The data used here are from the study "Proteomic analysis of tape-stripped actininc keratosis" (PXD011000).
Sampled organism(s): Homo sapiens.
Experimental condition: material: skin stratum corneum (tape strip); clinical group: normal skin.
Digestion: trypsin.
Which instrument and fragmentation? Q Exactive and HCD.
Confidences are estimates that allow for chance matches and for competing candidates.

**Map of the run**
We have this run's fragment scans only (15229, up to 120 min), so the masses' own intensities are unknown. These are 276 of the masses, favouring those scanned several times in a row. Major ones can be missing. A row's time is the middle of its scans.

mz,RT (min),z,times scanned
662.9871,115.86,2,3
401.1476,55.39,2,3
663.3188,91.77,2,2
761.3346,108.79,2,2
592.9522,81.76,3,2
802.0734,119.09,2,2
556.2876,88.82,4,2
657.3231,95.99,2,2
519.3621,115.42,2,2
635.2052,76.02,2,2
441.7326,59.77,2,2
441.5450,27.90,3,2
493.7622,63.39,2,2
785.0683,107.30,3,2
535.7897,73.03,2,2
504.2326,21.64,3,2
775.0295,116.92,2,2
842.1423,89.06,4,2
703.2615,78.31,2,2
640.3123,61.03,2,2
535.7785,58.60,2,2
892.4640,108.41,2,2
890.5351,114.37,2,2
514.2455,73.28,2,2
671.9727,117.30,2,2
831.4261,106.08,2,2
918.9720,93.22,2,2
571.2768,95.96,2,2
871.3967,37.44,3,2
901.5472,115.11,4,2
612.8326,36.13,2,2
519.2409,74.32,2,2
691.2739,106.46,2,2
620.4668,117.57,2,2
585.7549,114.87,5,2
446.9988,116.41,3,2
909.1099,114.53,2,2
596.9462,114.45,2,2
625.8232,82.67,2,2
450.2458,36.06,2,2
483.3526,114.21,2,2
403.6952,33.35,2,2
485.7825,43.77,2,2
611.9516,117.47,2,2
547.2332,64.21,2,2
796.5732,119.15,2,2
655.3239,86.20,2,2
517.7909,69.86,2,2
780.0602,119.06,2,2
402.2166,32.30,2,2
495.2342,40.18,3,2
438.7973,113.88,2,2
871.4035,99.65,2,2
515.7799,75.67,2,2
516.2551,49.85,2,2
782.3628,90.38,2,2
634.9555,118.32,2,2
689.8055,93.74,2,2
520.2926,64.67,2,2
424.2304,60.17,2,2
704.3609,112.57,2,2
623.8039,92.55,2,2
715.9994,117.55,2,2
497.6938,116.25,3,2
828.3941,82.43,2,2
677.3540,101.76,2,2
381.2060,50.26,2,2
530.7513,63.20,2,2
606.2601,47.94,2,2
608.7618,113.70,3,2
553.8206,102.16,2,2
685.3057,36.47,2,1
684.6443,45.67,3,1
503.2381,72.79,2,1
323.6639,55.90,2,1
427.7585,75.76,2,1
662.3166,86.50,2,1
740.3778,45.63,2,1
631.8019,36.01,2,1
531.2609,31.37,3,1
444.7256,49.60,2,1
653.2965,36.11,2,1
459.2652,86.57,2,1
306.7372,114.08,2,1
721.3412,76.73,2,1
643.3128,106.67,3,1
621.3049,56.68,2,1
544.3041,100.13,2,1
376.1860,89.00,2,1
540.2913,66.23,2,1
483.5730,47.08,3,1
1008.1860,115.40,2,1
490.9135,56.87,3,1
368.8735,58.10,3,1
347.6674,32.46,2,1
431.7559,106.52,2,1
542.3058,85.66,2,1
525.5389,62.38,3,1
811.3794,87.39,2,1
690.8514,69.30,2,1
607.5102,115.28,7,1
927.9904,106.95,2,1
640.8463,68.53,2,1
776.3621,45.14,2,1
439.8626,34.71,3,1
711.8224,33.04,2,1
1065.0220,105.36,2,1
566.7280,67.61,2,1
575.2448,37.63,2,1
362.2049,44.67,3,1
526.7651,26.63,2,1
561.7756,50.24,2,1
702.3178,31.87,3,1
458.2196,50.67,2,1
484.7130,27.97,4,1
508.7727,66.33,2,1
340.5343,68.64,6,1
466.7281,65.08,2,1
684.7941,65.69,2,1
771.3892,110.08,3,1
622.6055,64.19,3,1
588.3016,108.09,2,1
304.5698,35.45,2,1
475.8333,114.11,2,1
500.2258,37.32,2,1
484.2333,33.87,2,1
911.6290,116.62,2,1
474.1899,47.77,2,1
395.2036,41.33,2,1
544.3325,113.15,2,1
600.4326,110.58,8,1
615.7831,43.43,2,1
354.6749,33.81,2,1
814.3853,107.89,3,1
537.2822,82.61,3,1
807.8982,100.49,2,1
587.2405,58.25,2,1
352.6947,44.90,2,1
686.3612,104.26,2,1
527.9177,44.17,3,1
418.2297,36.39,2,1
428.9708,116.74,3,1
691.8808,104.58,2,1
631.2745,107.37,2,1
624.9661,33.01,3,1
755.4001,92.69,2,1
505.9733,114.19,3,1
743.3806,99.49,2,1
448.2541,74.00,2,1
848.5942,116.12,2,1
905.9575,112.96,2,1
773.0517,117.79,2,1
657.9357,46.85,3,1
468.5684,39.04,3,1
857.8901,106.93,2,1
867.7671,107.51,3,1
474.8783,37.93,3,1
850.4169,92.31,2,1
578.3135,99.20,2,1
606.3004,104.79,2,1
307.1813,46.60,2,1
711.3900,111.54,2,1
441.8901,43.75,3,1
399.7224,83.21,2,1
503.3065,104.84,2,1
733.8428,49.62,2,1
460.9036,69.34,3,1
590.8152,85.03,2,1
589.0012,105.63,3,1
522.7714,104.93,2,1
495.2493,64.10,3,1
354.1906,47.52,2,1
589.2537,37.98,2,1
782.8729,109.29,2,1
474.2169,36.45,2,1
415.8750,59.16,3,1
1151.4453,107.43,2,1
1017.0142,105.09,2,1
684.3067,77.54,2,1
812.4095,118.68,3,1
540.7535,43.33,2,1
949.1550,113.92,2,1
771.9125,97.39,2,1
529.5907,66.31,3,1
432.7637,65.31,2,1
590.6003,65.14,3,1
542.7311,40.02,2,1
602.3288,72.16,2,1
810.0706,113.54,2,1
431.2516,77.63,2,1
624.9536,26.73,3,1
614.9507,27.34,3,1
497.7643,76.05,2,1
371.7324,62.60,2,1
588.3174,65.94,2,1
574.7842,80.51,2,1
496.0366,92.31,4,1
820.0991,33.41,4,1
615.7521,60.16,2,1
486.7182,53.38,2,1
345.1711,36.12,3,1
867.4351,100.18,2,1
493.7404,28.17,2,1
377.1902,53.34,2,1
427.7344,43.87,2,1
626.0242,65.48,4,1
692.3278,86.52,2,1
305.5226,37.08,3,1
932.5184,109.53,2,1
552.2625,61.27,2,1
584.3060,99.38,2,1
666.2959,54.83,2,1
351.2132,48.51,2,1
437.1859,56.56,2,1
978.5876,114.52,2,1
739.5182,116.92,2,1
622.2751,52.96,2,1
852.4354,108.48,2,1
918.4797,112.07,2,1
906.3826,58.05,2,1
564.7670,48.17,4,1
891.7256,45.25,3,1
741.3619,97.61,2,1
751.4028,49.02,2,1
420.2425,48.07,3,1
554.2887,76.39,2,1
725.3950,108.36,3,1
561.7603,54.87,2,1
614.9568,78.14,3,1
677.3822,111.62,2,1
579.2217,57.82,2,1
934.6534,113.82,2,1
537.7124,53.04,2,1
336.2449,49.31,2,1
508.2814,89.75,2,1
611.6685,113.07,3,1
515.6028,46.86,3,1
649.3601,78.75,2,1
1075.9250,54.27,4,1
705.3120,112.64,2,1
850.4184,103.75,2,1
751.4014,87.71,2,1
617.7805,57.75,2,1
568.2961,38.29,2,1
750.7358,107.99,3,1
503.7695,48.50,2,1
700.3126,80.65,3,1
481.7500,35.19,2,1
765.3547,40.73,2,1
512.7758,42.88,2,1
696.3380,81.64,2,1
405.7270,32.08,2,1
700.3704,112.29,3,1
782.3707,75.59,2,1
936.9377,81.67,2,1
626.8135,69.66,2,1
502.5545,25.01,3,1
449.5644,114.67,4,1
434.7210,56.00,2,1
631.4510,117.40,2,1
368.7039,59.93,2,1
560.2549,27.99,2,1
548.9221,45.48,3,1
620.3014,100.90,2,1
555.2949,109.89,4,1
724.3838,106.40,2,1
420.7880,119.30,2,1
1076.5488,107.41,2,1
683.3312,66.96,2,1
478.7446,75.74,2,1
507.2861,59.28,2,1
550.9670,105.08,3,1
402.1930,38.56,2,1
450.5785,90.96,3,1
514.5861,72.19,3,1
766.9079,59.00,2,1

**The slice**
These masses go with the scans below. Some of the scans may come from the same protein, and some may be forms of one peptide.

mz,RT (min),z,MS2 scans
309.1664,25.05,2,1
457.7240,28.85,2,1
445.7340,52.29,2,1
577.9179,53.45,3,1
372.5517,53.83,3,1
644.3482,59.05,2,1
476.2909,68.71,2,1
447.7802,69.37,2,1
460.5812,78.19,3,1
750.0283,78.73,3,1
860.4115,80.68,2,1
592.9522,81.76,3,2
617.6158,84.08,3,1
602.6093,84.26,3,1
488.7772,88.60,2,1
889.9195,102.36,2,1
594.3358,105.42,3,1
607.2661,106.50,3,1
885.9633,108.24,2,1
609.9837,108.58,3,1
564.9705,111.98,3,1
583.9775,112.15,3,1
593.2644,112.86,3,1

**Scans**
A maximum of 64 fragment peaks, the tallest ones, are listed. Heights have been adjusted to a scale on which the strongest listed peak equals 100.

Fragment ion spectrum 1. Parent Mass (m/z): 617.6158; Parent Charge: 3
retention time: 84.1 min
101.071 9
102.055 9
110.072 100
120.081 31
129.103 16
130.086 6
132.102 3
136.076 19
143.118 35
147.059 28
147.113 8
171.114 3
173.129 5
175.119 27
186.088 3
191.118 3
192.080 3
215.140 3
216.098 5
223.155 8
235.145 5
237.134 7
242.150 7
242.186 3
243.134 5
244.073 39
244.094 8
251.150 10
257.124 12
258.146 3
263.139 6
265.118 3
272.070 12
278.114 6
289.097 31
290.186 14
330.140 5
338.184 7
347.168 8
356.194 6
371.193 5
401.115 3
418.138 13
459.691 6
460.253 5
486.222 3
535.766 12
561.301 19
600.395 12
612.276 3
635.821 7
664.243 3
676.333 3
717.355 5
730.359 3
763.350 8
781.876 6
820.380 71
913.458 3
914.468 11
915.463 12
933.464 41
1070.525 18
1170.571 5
Ranked matches:
1. [Carbamyl]-MNEYTVHLGSDTLGDR: 75%
Protein: Kallikrein-7 (KLK7, P49862), if the peptide is right
Interpreted peaks: imm E (102.06) | imm H (110.07) | imm Y (136.08) | LG-CO internal (143.12) | a1 (147.06) | LG internal (171.11) | y1 (175.12) | TL internal (215.14) | NE-CO internal (216.10) | HL-CO internal (223.16) | VH internal (237.13) | NE internal (244.09) | HL internal (251.15) | LGS internal (258.15) | YT internal (265.12) | b2-NH3 (272.07) | b2 (289.10) | y3-NH3 (330.14) | TVH internal (338.18) | y3 (347.17) | b3-NH3 (401.12) | b3 (418.14) | b7^2+ (459.69) | y4 (460.25) | y10^2+ (535.77) | y5 (561.30) | y12^2+ (635.82) | b5-H2O (664.24) | y6 (676.33) | y13^2+ (717.36) | y7 (763.35) | y14^2+ (781.88) | y8 (820.38) | y9-H2O (915.46) | y9 (933.46) | y10 (1070.53)

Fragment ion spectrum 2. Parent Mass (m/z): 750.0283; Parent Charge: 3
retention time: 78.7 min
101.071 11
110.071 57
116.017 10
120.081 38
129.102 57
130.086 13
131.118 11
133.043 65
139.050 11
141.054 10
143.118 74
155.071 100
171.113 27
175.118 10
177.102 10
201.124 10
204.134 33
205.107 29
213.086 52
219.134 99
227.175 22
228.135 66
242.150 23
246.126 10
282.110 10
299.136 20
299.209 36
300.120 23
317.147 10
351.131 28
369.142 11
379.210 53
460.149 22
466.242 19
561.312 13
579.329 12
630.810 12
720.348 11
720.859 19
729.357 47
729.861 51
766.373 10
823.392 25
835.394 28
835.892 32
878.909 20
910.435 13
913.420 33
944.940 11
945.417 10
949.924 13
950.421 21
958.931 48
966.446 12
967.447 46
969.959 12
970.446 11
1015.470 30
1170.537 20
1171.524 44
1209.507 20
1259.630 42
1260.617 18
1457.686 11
Ranked matches:
1. IQHSITAQDHQPTPDSC[Carbamidomethyl]IIS: 99%
Protein: Nuclear transport factor 2 (NUTF2, P61970)
Interpreted peaks: imm Q (101.07) | imm H (110.07) | imm C(cam) (133.04) | y2-H2O (201.12) | y2 (219.13) | b2 (242.15) | PDS-H2O internal (282.11) | PDS internal (300.12) | b3 (379.21) | PDSC[Carbamidomethyl] internal (460.15) | b4 (466.24) | b5-H2O (561.31) | b5 (579.33) | b13-H2O^2+ (720.35) | b13-NH3^2+ (720.86) | b13^2+ (729.36) | b13^2+ isotope (729.86) | b15^2+ (835.39) | b15^2+ isotope (835.89) | b16^2+ (878.91) | b17-H2O^2+ (949.92) | b17-NH3^2+ (950.42) | b17^2+ (958.93) | b18^2+ (1015.47) | b11 (1259.63) | b13 (1457.69)

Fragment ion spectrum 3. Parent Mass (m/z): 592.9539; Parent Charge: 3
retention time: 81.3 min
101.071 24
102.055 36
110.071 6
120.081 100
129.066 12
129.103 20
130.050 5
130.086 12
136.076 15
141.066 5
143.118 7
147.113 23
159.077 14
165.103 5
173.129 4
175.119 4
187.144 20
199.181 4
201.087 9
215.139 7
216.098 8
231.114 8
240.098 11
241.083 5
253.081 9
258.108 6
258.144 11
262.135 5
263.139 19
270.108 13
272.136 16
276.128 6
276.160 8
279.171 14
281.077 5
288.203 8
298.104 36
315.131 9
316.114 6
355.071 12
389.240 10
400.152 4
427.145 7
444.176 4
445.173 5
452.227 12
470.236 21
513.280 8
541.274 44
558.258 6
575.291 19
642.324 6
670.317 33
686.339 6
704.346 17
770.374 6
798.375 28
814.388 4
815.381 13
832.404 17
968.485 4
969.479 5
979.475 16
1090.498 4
Ranked matches:
1. RDPTAEQFQEE[Carbamidomethyl]LEK: 35%
2. RDPTAEQFQE[Carbamidomethyl]ELEK: 35%
Protein: Caspase-14 (CASP14, P31944), if the peptide is right
Interpreted peaks for the first candidate: imm Q (101.07) | imm E (102.06) | imm F (120.08) | y1-H2O (129.10) | y1-NH3 (130.09) | y1 (147.11) | AE internal (201.09) | EQ-H2O internal (240.10) | EQ internal (258.11) | y2-H2O (258.14) | b5-H2O^2+ (262.14) | b2 (272.14) | EE[Carbamidomethyl]-H2O internal (298.10) | EE[Carbamidomethyl] internal (316.11) | y3 (389.24) | QEE[Carbamidomethyl] internal (444.18) | b4-H2O (452.23) | b4 (470.24) | a5 (513.28) | b5 (541.27) | a6 (642.32) | b6 (670.32) | y5-H2O (686.34) | y5 (704.35) | b7 (798.38) | y6-H2O (814.39) | y6-NH3 (815.38) | y6 (832.40) | y7 (979.48) | y8-NH3 (1090.50)

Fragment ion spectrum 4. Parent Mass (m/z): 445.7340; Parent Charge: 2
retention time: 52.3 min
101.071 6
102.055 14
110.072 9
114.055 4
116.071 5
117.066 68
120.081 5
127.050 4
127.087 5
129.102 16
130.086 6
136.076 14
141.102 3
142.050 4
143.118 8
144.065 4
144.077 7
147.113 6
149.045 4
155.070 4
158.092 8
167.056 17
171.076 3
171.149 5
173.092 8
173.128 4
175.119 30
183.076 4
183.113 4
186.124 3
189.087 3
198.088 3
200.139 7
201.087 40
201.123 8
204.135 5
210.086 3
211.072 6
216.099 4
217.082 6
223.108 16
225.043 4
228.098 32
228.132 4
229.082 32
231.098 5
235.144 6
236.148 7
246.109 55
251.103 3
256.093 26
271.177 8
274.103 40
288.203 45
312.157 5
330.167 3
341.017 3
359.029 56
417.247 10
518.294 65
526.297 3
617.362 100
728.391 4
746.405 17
Ranked matches:
1. [Carbamidomethyl]-SEVTELR: 85%
Protein: Keratin, type I cytoskeletal 16 (KRT16, P08779) (or a close relative)
Interpreted peaks: imm E (102.06) | a1 (117.07) | y1-NH3 (158.09) | VT-CO internal (173.13) | y1 (175.12) | VT-H2O internal (183.11) | VT internal (201.12) | TE internal (231.10) | a2 (246.11) | b2-H2O (256.09) | y2-NH3 (271.18) | b2 (274.10) | y2 (288.20) | EVT-H2O internal (312.16) | EVT internal (330.17) | y3 (417.25) | y4 (518.29) | y5 (617.36) | y6-H2O (728.39) | y6 (746.41)

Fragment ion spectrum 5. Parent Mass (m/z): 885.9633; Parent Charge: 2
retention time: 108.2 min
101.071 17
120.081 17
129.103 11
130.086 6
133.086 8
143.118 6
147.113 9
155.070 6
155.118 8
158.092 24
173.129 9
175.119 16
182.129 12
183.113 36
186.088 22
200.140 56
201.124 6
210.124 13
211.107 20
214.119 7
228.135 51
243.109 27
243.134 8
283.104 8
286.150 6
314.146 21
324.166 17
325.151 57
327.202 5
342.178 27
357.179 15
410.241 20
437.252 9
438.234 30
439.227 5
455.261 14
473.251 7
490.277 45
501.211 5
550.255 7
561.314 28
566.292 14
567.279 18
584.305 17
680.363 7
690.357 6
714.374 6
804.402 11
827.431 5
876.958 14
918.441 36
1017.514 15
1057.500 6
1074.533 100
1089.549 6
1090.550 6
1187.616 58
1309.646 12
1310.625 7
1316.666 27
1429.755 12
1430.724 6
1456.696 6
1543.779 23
Ranked matches:
1. QVNLEIGVNNEAPFAR: 99%
Protein: Desmocollin-3 (DSC3, Q14574)
Interpreted peaks: a1 (101.07) | imm F (120.08) | y1-NH3 (158.09) | y1 (175.12) | a2 (200.14) | b2-H2O (210.12) | b2-NH3 (211.11) | VN internal (214.12) | b2 (228.14) | LE internal (243.13) | b3-H2O (324.17) | b3-NH3 (325.15) | VNL internal (327.20) | b3 (342.18) | NLE internal (357.18) | b4-H2O (437.25) | b4-NH3 (438.23) | b4 (455.26) | y4-NH3 (473.25) | y4 (490.28) | y5 (561.31) | b5-H2O (566.29) | b5-NH3 (567.28) | b5 (584.31) | b6-NH3 (680.36) | y6 (690.36) | y7 (804.40) | p-H2O^2+ (876.96) | y8 (918.44) | y9 (1017.51) | y10-NH3 (1057.50) | y10 (1074.53) | y11 (1187.62) | y12 (1316.67) | y13 (1429.76) | y14 (1543.78)

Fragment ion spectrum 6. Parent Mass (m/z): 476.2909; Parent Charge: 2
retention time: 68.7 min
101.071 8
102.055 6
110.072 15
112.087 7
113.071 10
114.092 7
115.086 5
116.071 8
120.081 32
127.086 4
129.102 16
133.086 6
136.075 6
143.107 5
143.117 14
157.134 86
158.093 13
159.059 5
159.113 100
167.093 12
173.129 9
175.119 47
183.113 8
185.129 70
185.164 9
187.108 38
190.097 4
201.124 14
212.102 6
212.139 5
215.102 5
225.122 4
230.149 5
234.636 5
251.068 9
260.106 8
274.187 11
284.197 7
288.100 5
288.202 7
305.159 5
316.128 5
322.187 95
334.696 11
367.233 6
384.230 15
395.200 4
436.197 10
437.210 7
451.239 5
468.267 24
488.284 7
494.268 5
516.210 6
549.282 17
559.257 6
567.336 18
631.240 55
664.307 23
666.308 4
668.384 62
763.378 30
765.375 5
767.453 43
Ranked matches:
1. ALVTVH[Carbamidomethyl]VR: 90%
Protein: Desmocollin-3 (DSC3, Q14574)
Interpreted peaks: imm H (110.07) | imm R-NH3 (112.09) | a2 (157.13) | y1-NH3 (158.09) | y1 (175.12) | b2 (185.13) | y2 (274.19) | b3 (284.20) | y5^2+ (334.70) | b4-H2O (367.23) | y6^2+ (384.23) | TVH[Carbamidomethyl] internal (395.20) | y3-NH3 (451.24) | y3 (468.27) | y4 (567.34) | y5 (668.38) | y6 (767.45)

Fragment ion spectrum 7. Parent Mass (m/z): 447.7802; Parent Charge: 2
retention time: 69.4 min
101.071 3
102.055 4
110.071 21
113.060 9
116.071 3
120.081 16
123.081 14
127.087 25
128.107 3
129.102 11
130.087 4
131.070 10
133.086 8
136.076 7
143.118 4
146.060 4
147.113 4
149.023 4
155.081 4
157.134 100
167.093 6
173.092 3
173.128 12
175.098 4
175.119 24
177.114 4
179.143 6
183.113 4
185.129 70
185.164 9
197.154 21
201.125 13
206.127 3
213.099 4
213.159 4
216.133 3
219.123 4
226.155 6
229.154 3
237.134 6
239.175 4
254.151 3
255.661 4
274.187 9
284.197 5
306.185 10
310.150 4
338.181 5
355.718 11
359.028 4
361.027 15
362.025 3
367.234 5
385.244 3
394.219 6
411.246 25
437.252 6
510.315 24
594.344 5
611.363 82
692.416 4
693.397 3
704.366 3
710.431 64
Compared with scan 6, this peptide measures about 57.02 Da lighter. Shared peaks include scan 6's b2, b3, y1 and y2. Moved by the same mass, divided by the ion's charge: scan 6's y3 to 411.25, y4 to 510.32, y5 to 611.36, y5^2+ to 306.19, y6 to 710.43.
Ranked matches:
1. ALVTVHVR: 99%
Protein: Desmocollin-3 (DSC3, Q14574)
Interpreted peaks: imm H (110.07) | a2 (157.13) | VT-CO internal (173.13) | y1 (175.12) | VT-H2O internal (183.11) | b2 (185.13) | LV-CO internal (185.16) | VT internal (201.13) | LV internal (213.16) | VH internal (237.13) | y4^2+ (255.66) | y2 (274.19) | b3 (284.20) | y5^2+ (306.19) | TVH internal (338.18) | y6^2+ (355.72) | b4-H2O (367.23) | b4 (385.24) | y3-NH3 (394.22) | y3 (411.25) | VTVH internal (437.25) | y4 (510.32) | y5 (611.36) | y6-H2O (692.42) | y6 (710.43)

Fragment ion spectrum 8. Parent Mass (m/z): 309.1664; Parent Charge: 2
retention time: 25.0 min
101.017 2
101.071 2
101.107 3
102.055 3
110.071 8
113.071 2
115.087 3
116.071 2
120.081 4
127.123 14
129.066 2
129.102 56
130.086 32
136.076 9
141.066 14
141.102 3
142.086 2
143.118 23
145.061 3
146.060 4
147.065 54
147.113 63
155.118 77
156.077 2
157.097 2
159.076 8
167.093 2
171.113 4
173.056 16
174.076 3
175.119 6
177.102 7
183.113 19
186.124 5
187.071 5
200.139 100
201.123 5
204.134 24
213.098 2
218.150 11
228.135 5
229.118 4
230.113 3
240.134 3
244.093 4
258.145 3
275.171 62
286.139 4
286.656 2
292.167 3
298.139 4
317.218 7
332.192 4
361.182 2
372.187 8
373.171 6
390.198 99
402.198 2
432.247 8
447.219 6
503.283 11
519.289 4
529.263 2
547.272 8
Ranked matches:
1. LGGEGGK: 50%
2. IGDGGAK: 5%
Interpreted peaks for the first candidate: imm K (101.11) | imm E (102.06) | y1-H2O (129.10) | y1-NH3 (130.09) | a2 (143.12) | y1 (147.11) | GE-CO internal (159.08) | b2 (171.11) | y2-H2O (186.12) | GE internal (187.07) | a3 (200.14) | y2 (204.13) | b3 (228.14) | GGE internal (244.09) | y4-H2O (372.19) | y4-NH3 (373.17) | y4 (390.20) | y5 (447.22)

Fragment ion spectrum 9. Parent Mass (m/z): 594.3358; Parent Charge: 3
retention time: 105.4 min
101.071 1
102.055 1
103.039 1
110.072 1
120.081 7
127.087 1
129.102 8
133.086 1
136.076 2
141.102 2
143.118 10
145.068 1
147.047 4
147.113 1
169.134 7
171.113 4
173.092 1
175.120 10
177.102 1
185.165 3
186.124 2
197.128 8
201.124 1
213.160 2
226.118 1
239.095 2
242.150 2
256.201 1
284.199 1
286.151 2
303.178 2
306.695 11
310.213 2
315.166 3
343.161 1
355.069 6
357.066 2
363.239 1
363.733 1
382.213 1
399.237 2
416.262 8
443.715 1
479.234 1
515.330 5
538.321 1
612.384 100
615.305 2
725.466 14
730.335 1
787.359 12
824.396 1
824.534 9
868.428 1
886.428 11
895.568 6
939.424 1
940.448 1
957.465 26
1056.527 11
Ranked matches:
1. [Carbamidomethyl]-KEQTADGVAVIPVLQR: 60%
2. KE[Carbamidomethyl]QTADGVAVIPVLQR: 25%
Protein: ADP-sugar pyrophosphatase (NUDT5, Q9UKK9)
Interpreted peaks for the first candidate: imm Q (101.07) | imm E (102.06) | VA-CO internal (143.12) | PV-CO internal (169.13) | VA internal (171.11) | TA internal (173.09) | y1 (175.12) | VI-CO internal (185.17) | b1 (186.12) | PV internal (197.13) | VI internal (213.16) | LQ internal (242.15) | AVI internal (284.20) | y2-NH3 (286.15) | y2 (303.18) | y5^2+ (306.70) | VIP internal (310.21) | b2 (315.17) | ADGV internal (343.16) | y6^2+ (363.24) | y3-NH3 (399.24) | y3 (416.26) | b8^2+ (443.72) | b9^2+ (479.23) | y4 (515.33) | y5 (612.38) | b5 (615.31) | y6 (725.47) | b6 (730.34) | b7 (787.36) | y7 (824.53) | b8-H2O (868.43) | b8 (886.43) | y8 (895.57) | b9-NH3 (940.45) | b9 (957.47) | b10 (1056.53)

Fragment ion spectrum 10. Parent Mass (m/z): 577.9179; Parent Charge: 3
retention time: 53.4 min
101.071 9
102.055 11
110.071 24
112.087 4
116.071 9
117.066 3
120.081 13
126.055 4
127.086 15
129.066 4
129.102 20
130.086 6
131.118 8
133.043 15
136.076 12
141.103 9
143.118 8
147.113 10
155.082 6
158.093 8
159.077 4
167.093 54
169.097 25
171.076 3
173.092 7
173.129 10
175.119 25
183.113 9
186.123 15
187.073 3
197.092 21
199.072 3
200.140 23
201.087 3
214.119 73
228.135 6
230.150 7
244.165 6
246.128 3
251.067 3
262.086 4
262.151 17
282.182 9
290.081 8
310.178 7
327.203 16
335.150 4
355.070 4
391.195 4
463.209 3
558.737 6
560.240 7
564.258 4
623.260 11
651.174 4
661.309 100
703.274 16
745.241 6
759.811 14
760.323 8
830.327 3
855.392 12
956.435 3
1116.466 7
Ranked matches:
1. VNLC[Carbamidomethyl]EC[Carbamidomethyl]TH[Carbamidomethyl]PTQC[Carbamidomethyl]R: 90%
Protein: Desmocollin-3 (DSC3, Q14574)
Interpreted peaks: imm Q (101.07) | imm E (102.06) | imm H (110.07) | imm R-NH3 (112.09) | imm C(cam) (133.04) | y1-NH3 (158.09) | y1 (175.12) | a2 (186.12) | b2-NH3 (197.09) | NL-CO internal (200.14) | b2 (214.12) | NL internal (228.14) | C[Carbamidomethyl]T internal (262.09) | C[Carbamidomethyl]E internal (290.08) | b3-NH3 (310.18) | b3 (327.20) | y2 (335.15) | y3 (463.21) | y8^2+ (558.74) | y4 (564.26) | y9^2+ (623.26) | y5 (661.31) | y10^2+ (703.27) | y11^2+ (759.81) | y6 (855.39) | y7 (956.44) | y8 (1116.47)

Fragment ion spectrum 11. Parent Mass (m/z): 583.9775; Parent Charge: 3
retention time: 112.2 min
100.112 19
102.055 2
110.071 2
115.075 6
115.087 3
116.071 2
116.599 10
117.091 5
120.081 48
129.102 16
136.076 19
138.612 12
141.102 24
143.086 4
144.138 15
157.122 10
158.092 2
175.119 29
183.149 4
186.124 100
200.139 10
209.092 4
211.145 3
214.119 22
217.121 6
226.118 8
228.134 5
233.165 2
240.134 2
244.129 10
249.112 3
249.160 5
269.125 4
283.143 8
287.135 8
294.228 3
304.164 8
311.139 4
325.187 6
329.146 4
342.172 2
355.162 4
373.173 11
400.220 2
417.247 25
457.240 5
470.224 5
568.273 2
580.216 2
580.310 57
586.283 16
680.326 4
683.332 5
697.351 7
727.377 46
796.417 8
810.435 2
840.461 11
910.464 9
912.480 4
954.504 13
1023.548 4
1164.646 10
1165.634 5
Ranked matches:
1. [Carbamidomethyl]-GVDKEPLNLFYIER: 70%
Protein: Desmocollin-3 (DSC3, Q14574), if the peptide is right
Interpreted peaks: imm E (102.06) | imm F (120.08) | imm Y (136.08) | y1-NH3 (158.09) | y1 (175.12) | PL-CO internal (183.15) | a2 (186.12) | LN-CO internal (200.14) | PL internal (211.15) | b2 (214.12) | LN internal (228.13) | DK internal (244.13) | y2-NH3 (287.14) | y2 (304.16) | b3-H2O (311.14) | PLN internal (325.19) | b3 (329.15) | b6^2+ (342.17) | DKE-H2O internal (355.16) | DKE internal (373.17) | y3-NH3 (400.22) | y3 (417.25) | b4 (457.24) | DKEP internal (470.22) | b5-H2O (568.27) | y4 (580.31) | b5 (586.28) | b6 (683.33) | y5 (727.38) | b7 (796.42) | y6 (840.46) | b8 (910.46) | y7 (954.50) | b9 (1023.55) | y9 (1164.65)

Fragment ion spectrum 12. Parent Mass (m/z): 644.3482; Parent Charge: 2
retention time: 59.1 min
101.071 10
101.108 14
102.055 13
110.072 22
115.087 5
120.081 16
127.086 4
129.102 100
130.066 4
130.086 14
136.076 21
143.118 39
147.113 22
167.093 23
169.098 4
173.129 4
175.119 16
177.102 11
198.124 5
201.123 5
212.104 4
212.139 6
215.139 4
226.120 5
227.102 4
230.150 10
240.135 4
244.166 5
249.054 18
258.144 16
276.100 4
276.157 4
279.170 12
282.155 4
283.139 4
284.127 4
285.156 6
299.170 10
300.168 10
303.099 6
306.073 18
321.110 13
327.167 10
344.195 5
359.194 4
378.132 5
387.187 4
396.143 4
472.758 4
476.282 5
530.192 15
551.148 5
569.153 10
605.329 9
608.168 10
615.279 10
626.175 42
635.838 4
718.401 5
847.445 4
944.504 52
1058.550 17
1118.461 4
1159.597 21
Ranked matches:
1. KTNPEIQ[Deamidated]STLR: 99%
Protein: Caspase-14 (CASP14, P31944)
Interpreted peaks: a1 (101.11) | imm E (102.06) | y1 (175.12) | b2-H2O (212.14) | b2 (230.15) | b3-NH3 (327.17) | b3 (344.20) | y8^2+ (472.76) | y4 (476.28) | y5 (605.33) | p-NH3^2+ (635.84) | y6 (718.40) | y7 (847.45) | y8 (944.50) | y9 (1058.55) | y10 (1159.60)

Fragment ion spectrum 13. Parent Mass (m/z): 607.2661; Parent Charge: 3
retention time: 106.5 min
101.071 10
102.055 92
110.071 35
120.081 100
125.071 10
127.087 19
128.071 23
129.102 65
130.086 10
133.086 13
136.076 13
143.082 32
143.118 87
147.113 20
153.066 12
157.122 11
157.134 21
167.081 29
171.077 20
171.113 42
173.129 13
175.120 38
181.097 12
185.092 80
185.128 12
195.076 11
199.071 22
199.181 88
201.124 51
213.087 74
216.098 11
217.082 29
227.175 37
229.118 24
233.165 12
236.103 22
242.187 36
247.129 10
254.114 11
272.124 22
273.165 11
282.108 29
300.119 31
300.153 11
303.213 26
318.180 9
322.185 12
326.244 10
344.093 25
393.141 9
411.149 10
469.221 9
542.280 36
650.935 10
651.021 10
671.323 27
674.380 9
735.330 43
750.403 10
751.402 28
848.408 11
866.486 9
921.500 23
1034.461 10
Ranked matches:
1. [Delta:H(2)C(2)]-EGSEEDLDALEHM[Oxidation]FR: 85%
Protein: Caspase-14 (CASP14, P31944)
Interpreted peaks: imm E (102.06) | imm H (110.07) | imm F (120.08) | a1 (128.07) | y1 (175.12) | a2 (185.09) | b2-H2O (195.08) | b2 (213.09) | a3 (272.12) | b3-H2O (282.11) | b3 (300.12) | LDA internal (300.15) | y2 (322.19) | b4-H2O (411.15) | y3 (469.22) | y4-CH4SO (542.28) | y5-CH4SO (671.32) | y5 (735.33) | y6 (848.41) | y8 (1034.46)

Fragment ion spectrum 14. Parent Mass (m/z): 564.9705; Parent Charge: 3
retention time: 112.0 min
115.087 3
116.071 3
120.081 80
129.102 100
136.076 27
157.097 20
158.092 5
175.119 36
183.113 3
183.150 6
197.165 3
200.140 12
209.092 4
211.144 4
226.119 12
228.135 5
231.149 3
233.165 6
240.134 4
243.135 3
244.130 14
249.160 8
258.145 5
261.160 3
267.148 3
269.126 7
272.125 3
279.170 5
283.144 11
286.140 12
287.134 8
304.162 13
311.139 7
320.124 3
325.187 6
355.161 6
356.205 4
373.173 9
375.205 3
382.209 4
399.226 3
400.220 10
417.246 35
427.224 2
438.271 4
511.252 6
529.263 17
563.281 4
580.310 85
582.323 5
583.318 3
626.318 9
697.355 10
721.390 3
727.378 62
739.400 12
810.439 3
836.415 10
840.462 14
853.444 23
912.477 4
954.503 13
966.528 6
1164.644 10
Ranked matches:
1. GVDKEPLNLFYIER: 99%
Protein: Desmocollin-3 (DSC3, Q14574)
Interpreted peaks: imm F (120.08) | a2 (129.10) | imm Y (136.08) | b2 (157.10) | y1-NH3 (158.09) | y1 (175.12) | PL-CO internal (183.15) | LN-CO internal (200.14) | PL internal (211.14) | LN internal (228.14) | LF-CO internal (233.17) | KE-H2O internal (240.13) | IE internal (243.14) | a3 (244.13) | KE internal (258.15) | LF internal (261.16) | b3 (272.13) | FY-CO internal (283.14) | y2-NH3 (287.13) | y2 (304.16) | FY internal (311.14) | PLN internal (325.19) | DKE-H2O internal (355.16) | DKE internal (373.17) | NLF internal (375.21) | b4-H2O (382.21) | b4 (400.22) | y3 (417.25) | b8^2+ (427.22) | PLNL internal (438.27) | b5-H2O (511.25) | b5 (529.26) | y4-NH3 (563.28) | y4 (580.31) | b6 (626.32) | b7-H2O (721.39) | y5 (727.38) | b7 (739.40) | b8-NH3 (836.42) | y6 (840.46) | b8 (853.44) | y7 (954.50) | b9 (966.53) | y9 (1164.64)

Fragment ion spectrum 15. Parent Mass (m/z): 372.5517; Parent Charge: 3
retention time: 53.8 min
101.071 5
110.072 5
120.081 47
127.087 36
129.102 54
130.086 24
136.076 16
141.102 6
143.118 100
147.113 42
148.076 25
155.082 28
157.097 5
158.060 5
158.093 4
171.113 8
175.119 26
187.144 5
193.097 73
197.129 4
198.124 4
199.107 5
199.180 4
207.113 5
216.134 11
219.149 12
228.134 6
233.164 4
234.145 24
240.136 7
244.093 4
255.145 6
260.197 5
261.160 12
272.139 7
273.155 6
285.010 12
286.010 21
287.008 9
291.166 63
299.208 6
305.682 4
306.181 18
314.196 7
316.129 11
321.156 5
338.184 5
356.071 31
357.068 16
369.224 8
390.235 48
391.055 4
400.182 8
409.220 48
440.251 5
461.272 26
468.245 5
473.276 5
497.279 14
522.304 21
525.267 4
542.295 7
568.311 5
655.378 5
Ranked matches:
1. [Carbamidomethyl]-IKENLAVGSK: 85%
Protein: Desmocollin-3 (DSC3, Q14574)
Interpreted peaks: y1-H2O (129.10) | y1-NH3 (130.09) | b2-H2O^2+ (141.10) | a1 (143.12) | y1 (147.11) | VG internal (157.10) | b1 (171.11) | y2-H2O (216.13) | NL internal (228.13) | y2 (234.15) | EN internal (244.09) | y3-H2O (273.16) | y3 (291.17) | b2 (299.21) | y4 (390.24) | y5 (461.27) | y9^2+ (473.28) | b4-NH3 (525.27) | b4 (542.30) | b5 (655.38)

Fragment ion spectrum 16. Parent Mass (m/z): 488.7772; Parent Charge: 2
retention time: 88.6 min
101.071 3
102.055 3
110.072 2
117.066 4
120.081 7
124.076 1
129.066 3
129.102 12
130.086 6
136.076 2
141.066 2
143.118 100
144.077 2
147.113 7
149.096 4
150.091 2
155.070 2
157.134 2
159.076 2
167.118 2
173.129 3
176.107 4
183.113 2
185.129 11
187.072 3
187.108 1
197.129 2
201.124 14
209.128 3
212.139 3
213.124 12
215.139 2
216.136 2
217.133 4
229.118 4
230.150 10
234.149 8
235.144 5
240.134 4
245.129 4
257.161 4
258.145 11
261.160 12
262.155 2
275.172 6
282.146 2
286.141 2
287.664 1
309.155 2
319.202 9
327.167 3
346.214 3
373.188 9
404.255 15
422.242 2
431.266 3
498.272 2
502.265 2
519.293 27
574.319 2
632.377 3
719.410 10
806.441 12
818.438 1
Ranked matches:
1. [Carbamidomethyl]-LSSLPFQK: 85%
Protein: Nuclear transport factor 2 (NUTF2, P61970)
Interpreted peaks: imm Q (101.07) | imm F (120.08) | y1-H2O (129.10) | y1-NH3 (130.09) | a1 (143.12) | y1 (147.11) | SL-CO internal (173.13) | SL-H2O internal (183.11) | SL internal (201.12) | PF-CO internal (217.13) | a2 (230.15) | b2-H2O (240.13) | PF internal (245.13) | y2-H2O (257.16) | b2 (258.15) | y2 (275.17) | b3-H2O (327.17) | PFQ internal (373.19) | y3 (422.24) | y4-NH3 (502.27) | y4 (519.29) | y5 (632.38) | y6 (719.41) | y7 (806.44)

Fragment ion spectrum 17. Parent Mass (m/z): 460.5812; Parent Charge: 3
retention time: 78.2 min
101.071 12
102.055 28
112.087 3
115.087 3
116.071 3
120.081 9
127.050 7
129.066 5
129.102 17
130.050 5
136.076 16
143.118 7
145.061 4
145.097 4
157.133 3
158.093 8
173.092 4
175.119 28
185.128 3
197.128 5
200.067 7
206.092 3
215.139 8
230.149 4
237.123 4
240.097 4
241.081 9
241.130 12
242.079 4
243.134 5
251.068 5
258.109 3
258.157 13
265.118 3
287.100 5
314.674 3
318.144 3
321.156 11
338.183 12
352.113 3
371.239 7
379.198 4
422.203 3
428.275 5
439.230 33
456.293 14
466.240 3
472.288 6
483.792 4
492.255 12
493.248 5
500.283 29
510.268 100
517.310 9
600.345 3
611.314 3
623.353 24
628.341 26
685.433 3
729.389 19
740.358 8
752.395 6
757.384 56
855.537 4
Ranked matches:
1. TRLEQEIATYR: 99%
Protein: Keratin, type I cytoskeletal 16 (KRT16, P08779) (or a close relative)
Interpreted peaks: imm Q (101.07) | imm E (102.06) | imm R-NH3 (112.09) | imm Y (136.08) | AT-CO internal (145.10) | IA-CO internal (157.13) | y1-NH3 (158.09) | AT internal (173.09) | y1 (175.12) | IA internal (185.13) | LE-CO internal (215.14) | TY-CO internal (237.12) | EQ-H2O internal (240.10) | b2-NH3 (241.13) | LE internal (243.13) | EQ internal (258.11) | b2 (258.16) | TY internal (265.12) | b5^2+ (314.67) | y2-NH3 (321.16) | y2 (338.18) | b3 (371.24) | b6^2+ (379.20) | y3-NH3 (422.20) | y3 (439.23) | a4 (472.29) | y4-H2O (492.26) | b4 (500.28) | y4 (510.27) | a5 (600.35) | b5-NH3 (611.31) | y5 (623.35) | b5 (628.34) | a6 (729.39) | b6-NH3 (740.36) | y6 (752.40) | b6 (757.38)

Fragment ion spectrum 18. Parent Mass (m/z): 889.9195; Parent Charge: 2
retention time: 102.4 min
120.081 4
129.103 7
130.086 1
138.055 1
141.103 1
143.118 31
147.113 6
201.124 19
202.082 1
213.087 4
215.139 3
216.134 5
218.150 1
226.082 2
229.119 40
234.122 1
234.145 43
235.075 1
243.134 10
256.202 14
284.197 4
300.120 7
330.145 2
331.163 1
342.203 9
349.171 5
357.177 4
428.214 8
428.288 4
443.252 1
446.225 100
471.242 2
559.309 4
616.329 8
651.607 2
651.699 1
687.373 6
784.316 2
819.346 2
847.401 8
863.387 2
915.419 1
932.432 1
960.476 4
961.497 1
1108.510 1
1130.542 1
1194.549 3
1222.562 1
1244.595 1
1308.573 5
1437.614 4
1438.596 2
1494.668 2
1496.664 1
Ranked matches:
1. DLLENSM[Oxidation]LC[Carbamidomethyl]AGIPDSK: 99%
Protein: Kallikrein-7 (KLK7, P49862)
Interpreted peaks: y1-H2O (129.10) | y1-NH3 (130.09) | y1 (147.11) | a2 (201.12) | NS internal (202.08) | PD internal (213.09) | LE-CO internal (215.14) | y2-H2O (216.13) | b2 (229.12) | y2 (234.15) | SM[Oxidation] internal (235.08) | LE internal (243.13) | PDS internal (300.12) | y3-H2O (331.16) | b3 (342.20) | y3 (349.17) | LEN internal (357.18) | y4-H2O (428.21) | a4 (443.25) | y4 (446.23) | b4 (471.24) | y5 (559.31) | y6 (616.33) | y7 (687.37) | b7 (819.35) | y8 (847.40) | b8-NH3 (915.42) | b8 (932.43) | y9 (960.48) | y11 (1194.55) | y12-CH4SO (1244.60) | y12 (1308.57) | y13 (1437.61)

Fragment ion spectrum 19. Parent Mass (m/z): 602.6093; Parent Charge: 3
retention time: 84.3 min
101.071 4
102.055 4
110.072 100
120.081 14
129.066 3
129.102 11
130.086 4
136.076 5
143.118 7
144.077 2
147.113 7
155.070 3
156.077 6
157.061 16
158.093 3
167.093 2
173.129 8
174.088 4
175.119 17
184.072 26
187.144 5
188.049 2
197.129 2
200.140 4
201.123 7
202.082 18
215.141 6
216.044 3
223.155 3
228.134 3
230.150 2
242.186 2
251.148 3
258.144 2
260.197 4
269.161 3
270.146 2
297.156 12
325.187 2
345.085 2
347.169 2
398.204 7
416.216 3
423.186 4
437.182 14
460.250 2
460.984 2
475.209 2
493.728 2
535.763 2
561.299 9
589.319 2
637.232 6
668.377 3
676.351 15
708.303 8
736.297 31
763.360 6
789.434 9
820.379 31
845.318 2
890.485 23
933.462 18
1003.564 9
Ranked matches:
1. M[Oxidation]NE[Dehydrated]YTVHLGSDTLGDR: 50%
2. M[Oxidation]NEYT[Dehydrated]VHLGSDTLGDR: 35%
Protein: Kallikrein-7 (KLK7, P49862)
Interpreted peaks for the first candidate: imm H (110.07) | imm Y (136.08) | y1-NH3 (158.09) | TV-CO internal (173.13) | y3^2+ (174.09) | y1 (175.12) | TL-CO internal (187.14) | TL-H2O internal (197.13) | TV internal (201.12) | TL internal (215.14) | LGS internal (258.14) | y3 (347.17) | b7^2+ (437.18) | y4 (460.25) | b8^2+ (493.73) | y10^2+ (535.76) | y5 (561.30) | b5 (637.23) | a6 (708.30) | b6 (736.30) | y7 (763.36) | y8 (820.38) | y9 (933.46)

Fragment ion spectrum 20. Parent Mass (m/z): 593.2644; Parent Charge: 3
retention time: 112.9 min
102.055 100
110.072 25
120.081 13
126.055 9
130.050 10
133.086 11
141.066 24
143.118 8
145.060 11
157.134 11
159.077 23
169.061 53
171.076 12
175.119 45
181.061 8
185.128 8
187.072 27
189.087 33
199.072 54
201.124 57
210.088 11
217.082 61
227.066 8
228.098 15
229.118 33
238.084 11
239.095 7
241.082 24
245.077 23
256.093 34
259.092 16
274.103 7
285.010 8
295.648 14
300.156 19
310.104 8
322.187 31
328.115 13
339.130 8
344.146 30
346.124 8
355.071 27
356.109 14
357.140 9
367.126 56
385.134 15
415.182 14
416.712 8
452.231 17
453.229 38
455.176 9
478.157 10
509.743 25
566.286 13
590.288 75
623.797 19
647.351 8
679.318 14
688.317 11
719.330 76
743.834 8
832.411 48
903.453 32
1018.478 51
Ranked matches:
1. EGSEEDLDALEHMFR: 99%
Protein: Caspase-14 (CASP14, P31944)
Interpreted peaks: a1 (102.06) | imm H (110.07) | imm F (120.08) | GS internal (145.06) | AL-CO internal (157.13) | a2 (159.08) | b2-H2O (169.06) | y1 (175.12) | AL internal (185.13) | b2 (187.07) | SE-CO internal (189.09) | SE-H2O internal (199.07) | DL-CO internal (201.12) | SE internal (217.08) | ED-H2O internal (227.07) | DL internal (229.12) | EE-H2O internal (241.08) | ED internal (245.08) | b3-H2O (256.09) | EE internal (259.09) | b3 (274.10) | y4^2+ (295.65) | LDA internal (300.16) | y2 (322.19) | SEE-H2O internal (328.12) | DLD internal (344.15) | SEE internal (346.12) | b4-H2O (385.13) | DLDA internal (415.18) | y6^2+ (416.71) | y7^2+ (452.23) | y3 (453.23) | y8^2+ (509.74) | y9^2+ (566.29) | y4 (590.29) | y10^2+ (623.80) | y11-H2O^2+ (679.32) | y11^2+ (688.32) | y5 (719.33) | y12-H2O^2+ (743.83) | y6 (832.41) | y7 (903.45) | y8 (1018.48)

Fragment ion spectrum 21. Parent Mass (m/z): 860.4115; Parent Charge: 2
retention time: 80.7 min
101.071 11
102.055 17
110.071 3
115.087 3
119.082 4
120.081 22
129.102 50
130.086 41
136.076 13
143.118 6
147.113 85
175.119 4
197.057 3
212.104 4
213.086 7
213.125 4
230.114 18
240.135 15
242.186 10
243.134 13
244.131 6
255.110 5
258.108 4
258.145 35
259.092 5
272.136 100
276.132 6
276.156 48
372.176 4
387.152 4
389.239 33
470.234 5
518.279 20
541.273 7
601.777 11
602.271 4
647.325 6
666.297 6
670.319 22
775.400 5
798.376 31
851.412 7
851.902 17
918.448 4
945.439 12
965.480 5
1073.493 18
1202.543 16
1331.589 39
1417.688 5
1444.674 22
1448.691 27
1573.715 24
Ranked matches:
1. RDPTAEQFQEELEK: 99%
Protein: Caspase-14 (CASP14, P31944)
Interpreted peaks: imm Q (101.07) | imm E (102.06) | imm F (120.08) | y1-H2O (129.10) | y1-NH3 (130.09) | y1 (147.11) | DP internal (213.09) | EQ-CO internal (230.11) | EL internal (243.13) | b2-NH3 (255.11) | EQ internal (258.11) | y2-H2O (258.15) | EE internal (259.09) | b2 (272.14) | QF internal (276.13) | y2 (276.16) | EEL internal (372.18) | QEE internal (387.15) | y3 (389.24) | b4 (470.23) | y4 (518.28) | b5 (541.27) | b10^2+ (601.78) | y5 (647.33) | b11^2+ (666.30) | b6 (670.32) | b7 (798.38) | p-H2O^2+ (851.41) | p-NH3^2+ (851.90) | b8 (945.44) | b9 (1073.49) | b10 (1202.54) | b11 (1331.59) | b12 (1444.67) | y12 (1448.69) | b13 (1573.72)

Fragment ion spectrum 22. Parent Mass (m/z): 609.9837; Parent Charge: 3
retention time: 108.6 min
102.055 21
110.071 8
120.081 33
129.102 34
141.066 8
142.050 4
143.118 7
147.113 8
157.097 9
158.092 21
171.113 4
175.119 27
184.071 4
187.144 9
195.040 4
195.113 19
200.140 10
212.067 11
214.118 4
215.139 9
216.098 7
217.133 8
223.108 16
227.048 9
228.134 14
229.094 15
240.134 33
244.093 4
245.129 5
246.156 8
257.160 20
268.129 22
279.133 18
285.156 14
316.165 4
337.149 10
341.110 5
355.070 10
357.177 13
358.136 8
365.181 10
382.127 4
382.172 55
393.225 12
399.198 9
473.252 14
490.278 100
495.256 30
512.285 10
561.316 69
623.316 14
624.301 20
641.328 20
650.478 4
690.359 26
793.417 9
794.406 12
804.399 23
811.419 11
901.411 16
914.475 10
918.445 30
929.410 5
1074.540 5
Relative to scan 5, the neutral mass is about 57.02 Da heavier. The peaks in common include that scan's y1, y4, y5, y6, y7, y8 and y10. Moved by the same mass: scan 5's b2 to 285.16, b3 to 399.20, b4 to 512.29, b5 to 641.33.
Ranked matches:
1. [Carbamidomethyl]-QVNLEIGVNNEAPFAR: 55%
Protein: Desmocollin-3 (DSC3, Q14574), if the peptide is right
Interpreted peaks: imm E (102.06) | imm F (120.08) | GV-CO internal (129.10) | IG-CO internal (143.12) | GV internal (157.10) | a1 (158.09) | IG internal (171.11) | y1 (175.12) | NL-CO internal (200.14) | VN internal (214.12) | NE-CO internal (216.10) | PF-CO internal (217.13) | NL internal (228.13) | NN internal (229.09) | NE internal (244.09) | PF internal (245.13) | y2 (246.16) | a2 (257.16) | b2-NH3 (268.13) | b2 (285.16) | APF internal (316.17) | NLE internal (357.18) | NNE internal (358.14) | b3-NH3 (382.17) | y3 (393.23) | b3 (399.20) | y4-NH3 (473.25) | y4 (490.28) | b4-NH3 (495.26) | b4 (512.29) | y5 (561.32) | b5-H2O (623.32) | b5-NH3 (624.30) | b5 (641.33) | y6 (690.36) | b7-H2O (793.42) | b7-NH3 (794.41) | y7 (804.40) | y8-NH3 (901.41) | p^2+ (914.48) | y8 (918.45) | y10 (1074.54)

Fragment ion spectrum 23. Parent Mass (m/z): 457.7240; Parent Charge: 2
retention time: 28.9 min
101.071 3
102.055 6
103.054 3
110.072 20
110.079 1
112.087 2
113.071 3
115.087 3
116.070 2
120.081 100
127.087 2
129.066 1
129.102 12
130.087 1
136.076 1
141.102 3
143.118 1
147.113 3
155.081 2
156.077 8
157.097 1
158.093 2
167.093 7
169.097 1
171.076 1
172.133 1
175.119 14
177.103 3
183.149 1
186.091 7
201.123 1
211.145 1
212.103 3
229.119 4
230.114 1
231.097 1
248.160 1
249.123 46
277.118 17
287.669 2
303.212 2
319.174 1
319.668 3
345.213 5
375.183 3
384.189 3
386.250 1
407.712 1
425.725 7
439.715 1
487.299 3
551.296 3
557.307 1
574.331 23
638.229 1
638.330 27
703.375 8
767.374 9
Ranked matches:
1. FESTM[Oxidation]KR: 95%
Protein: Caspase-14 (CASP14, P31944)
Interpreted peaks: imm E (102.06) | imm R-NH3 (112.09) | imm F (120.08) | y1-NH3 (158.09) | y1 (175.12) | a2 (249.12) | b2 (277.12) | y5-CH4SO^2+ (287.67) | y2 (303.21) | y5^2+ (319.67) | y6-H2O^2+ (375.18) | y6^2+ (384.19) | y3-CH4SO (386.25) | p-CH4SO^2+ (425.73) | y4-CH4SO (487.30) | y4 (551.30) | y5-CH4SO (574.33) | y5 (638.33) | y6-CH4SO (703.38) | y6 (767.37)

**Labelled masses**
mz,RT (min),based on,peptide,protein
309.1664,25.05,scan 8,LGGEGGK (uncertain),-
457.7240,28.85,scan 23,FESTM[Oxidation]KR,CASP14
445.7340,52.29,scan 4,[Carbamidomethyl]-SEVTELR,KRT16 (or a close relative)
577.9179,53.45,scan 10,VNLC[Carbamidomethyl]EC[Carbamidomethyl]TH[Carbamidomethyl]PTQC[Carbamidomethyl]R,DSC3
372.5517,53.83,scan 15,[Carbamidomethyl]-IKENLAVGSK,DSC3
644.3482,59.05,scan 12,KTNPEIQ[Deamidated]STLR,CASP14
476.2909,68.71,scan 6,ALVTVH[Carbamidomethyl]VR,DSC3
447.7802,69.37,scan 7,ALVTVHVR,DSC3
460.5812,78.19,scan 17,TRLEQEIATYR,KRT16 (or a close relative)
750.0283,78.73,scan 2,IQHSITAQDHQPTPDSC[Carbamidomethyl]IIS,NUTF2
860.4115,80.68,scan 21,RDPTAEQFQEELEK,CASP14
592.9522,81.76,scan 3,RDPTAEQFQEE[Carbamidomethyl]LEK (only a guess),"CASP14, if the peptide is right"
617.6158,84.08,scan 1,[Carbamyl]-MNEYTVHLGSDTLGDR (uncertain),"KLK7, if the peptide is right"
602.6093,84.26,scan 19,M[Oxidation]NE[Dehydrated]YTVHLGSDTLGDR (site uncertain),KLK7
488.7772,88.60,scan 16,[Carbamidomethyl]-LSSLPFQK,NUTF2
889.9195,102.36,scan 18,DLLENSM[Oxidation]LC[Carbamidomethyl]AGIPDSK,KLK7
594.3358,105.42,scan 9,[Carbamidomethyl]-KEQTADGVAVIPVLQR (site uncertain),NUDT5
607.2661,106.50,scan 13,[Delta:H(2)C(2)]-EGSEEDLDALEHM[Oxidation]FR,CASP14
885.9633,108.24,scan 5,QVNLEIGVNNEAPFAR,DSC3
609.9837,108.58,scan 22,[Carbamidomethyl]-QVNLEIGVNNEAPFAR (uncertain),"DSC3, if the peptide is right"
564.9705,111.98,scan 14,GVDKEPLNLFYIER,DSC3
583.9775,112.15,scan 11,[Carbamidomethyl]-GVDKEPLNLFYIER (uncertain),"DSC3, if the peptide is right"
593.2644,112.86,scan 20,EGSEEDLDALEHMFR,CASP14

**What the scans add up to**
- Scans 2 and 16: 2 peptides of Nuclear transport factor 2 (NUTF2, P61970). These scans cover residues 56-83 of its 127 residues.
- Scans 4 and 17: 2 peptides of Keratin, type I cytoskeletal 16 (KRT16, P08779). These scans cover residues 331-337 and 408-418 of its 473 residues. 1 of the peptides could also come from a close relative.
- Scans 5, 6, 7, 10, 14 and 15: 5 peptides of Desmocollin-3 (DSC3, Q14574). These scans cover residues 177-190, 430-445, 456-463, 480-489 and 666-678 of its 896 residues. Scans 11 and 22 may belong here too.
- Scans 12, 13, 20, 21 and 23: 4 peptides of Caspase-14 (CASP14, P31944). These scans cover residues 30-44, 48-67 and 226-236 of its 242 residues. Scan 3 may belong here too.
- Scans 18 and 19: 2 peptides of Kallikrein-7 (KLK7, P49862). These scans cover residues 73-88 and 182-197 of its 253 residues. Scan 1 may belong here too.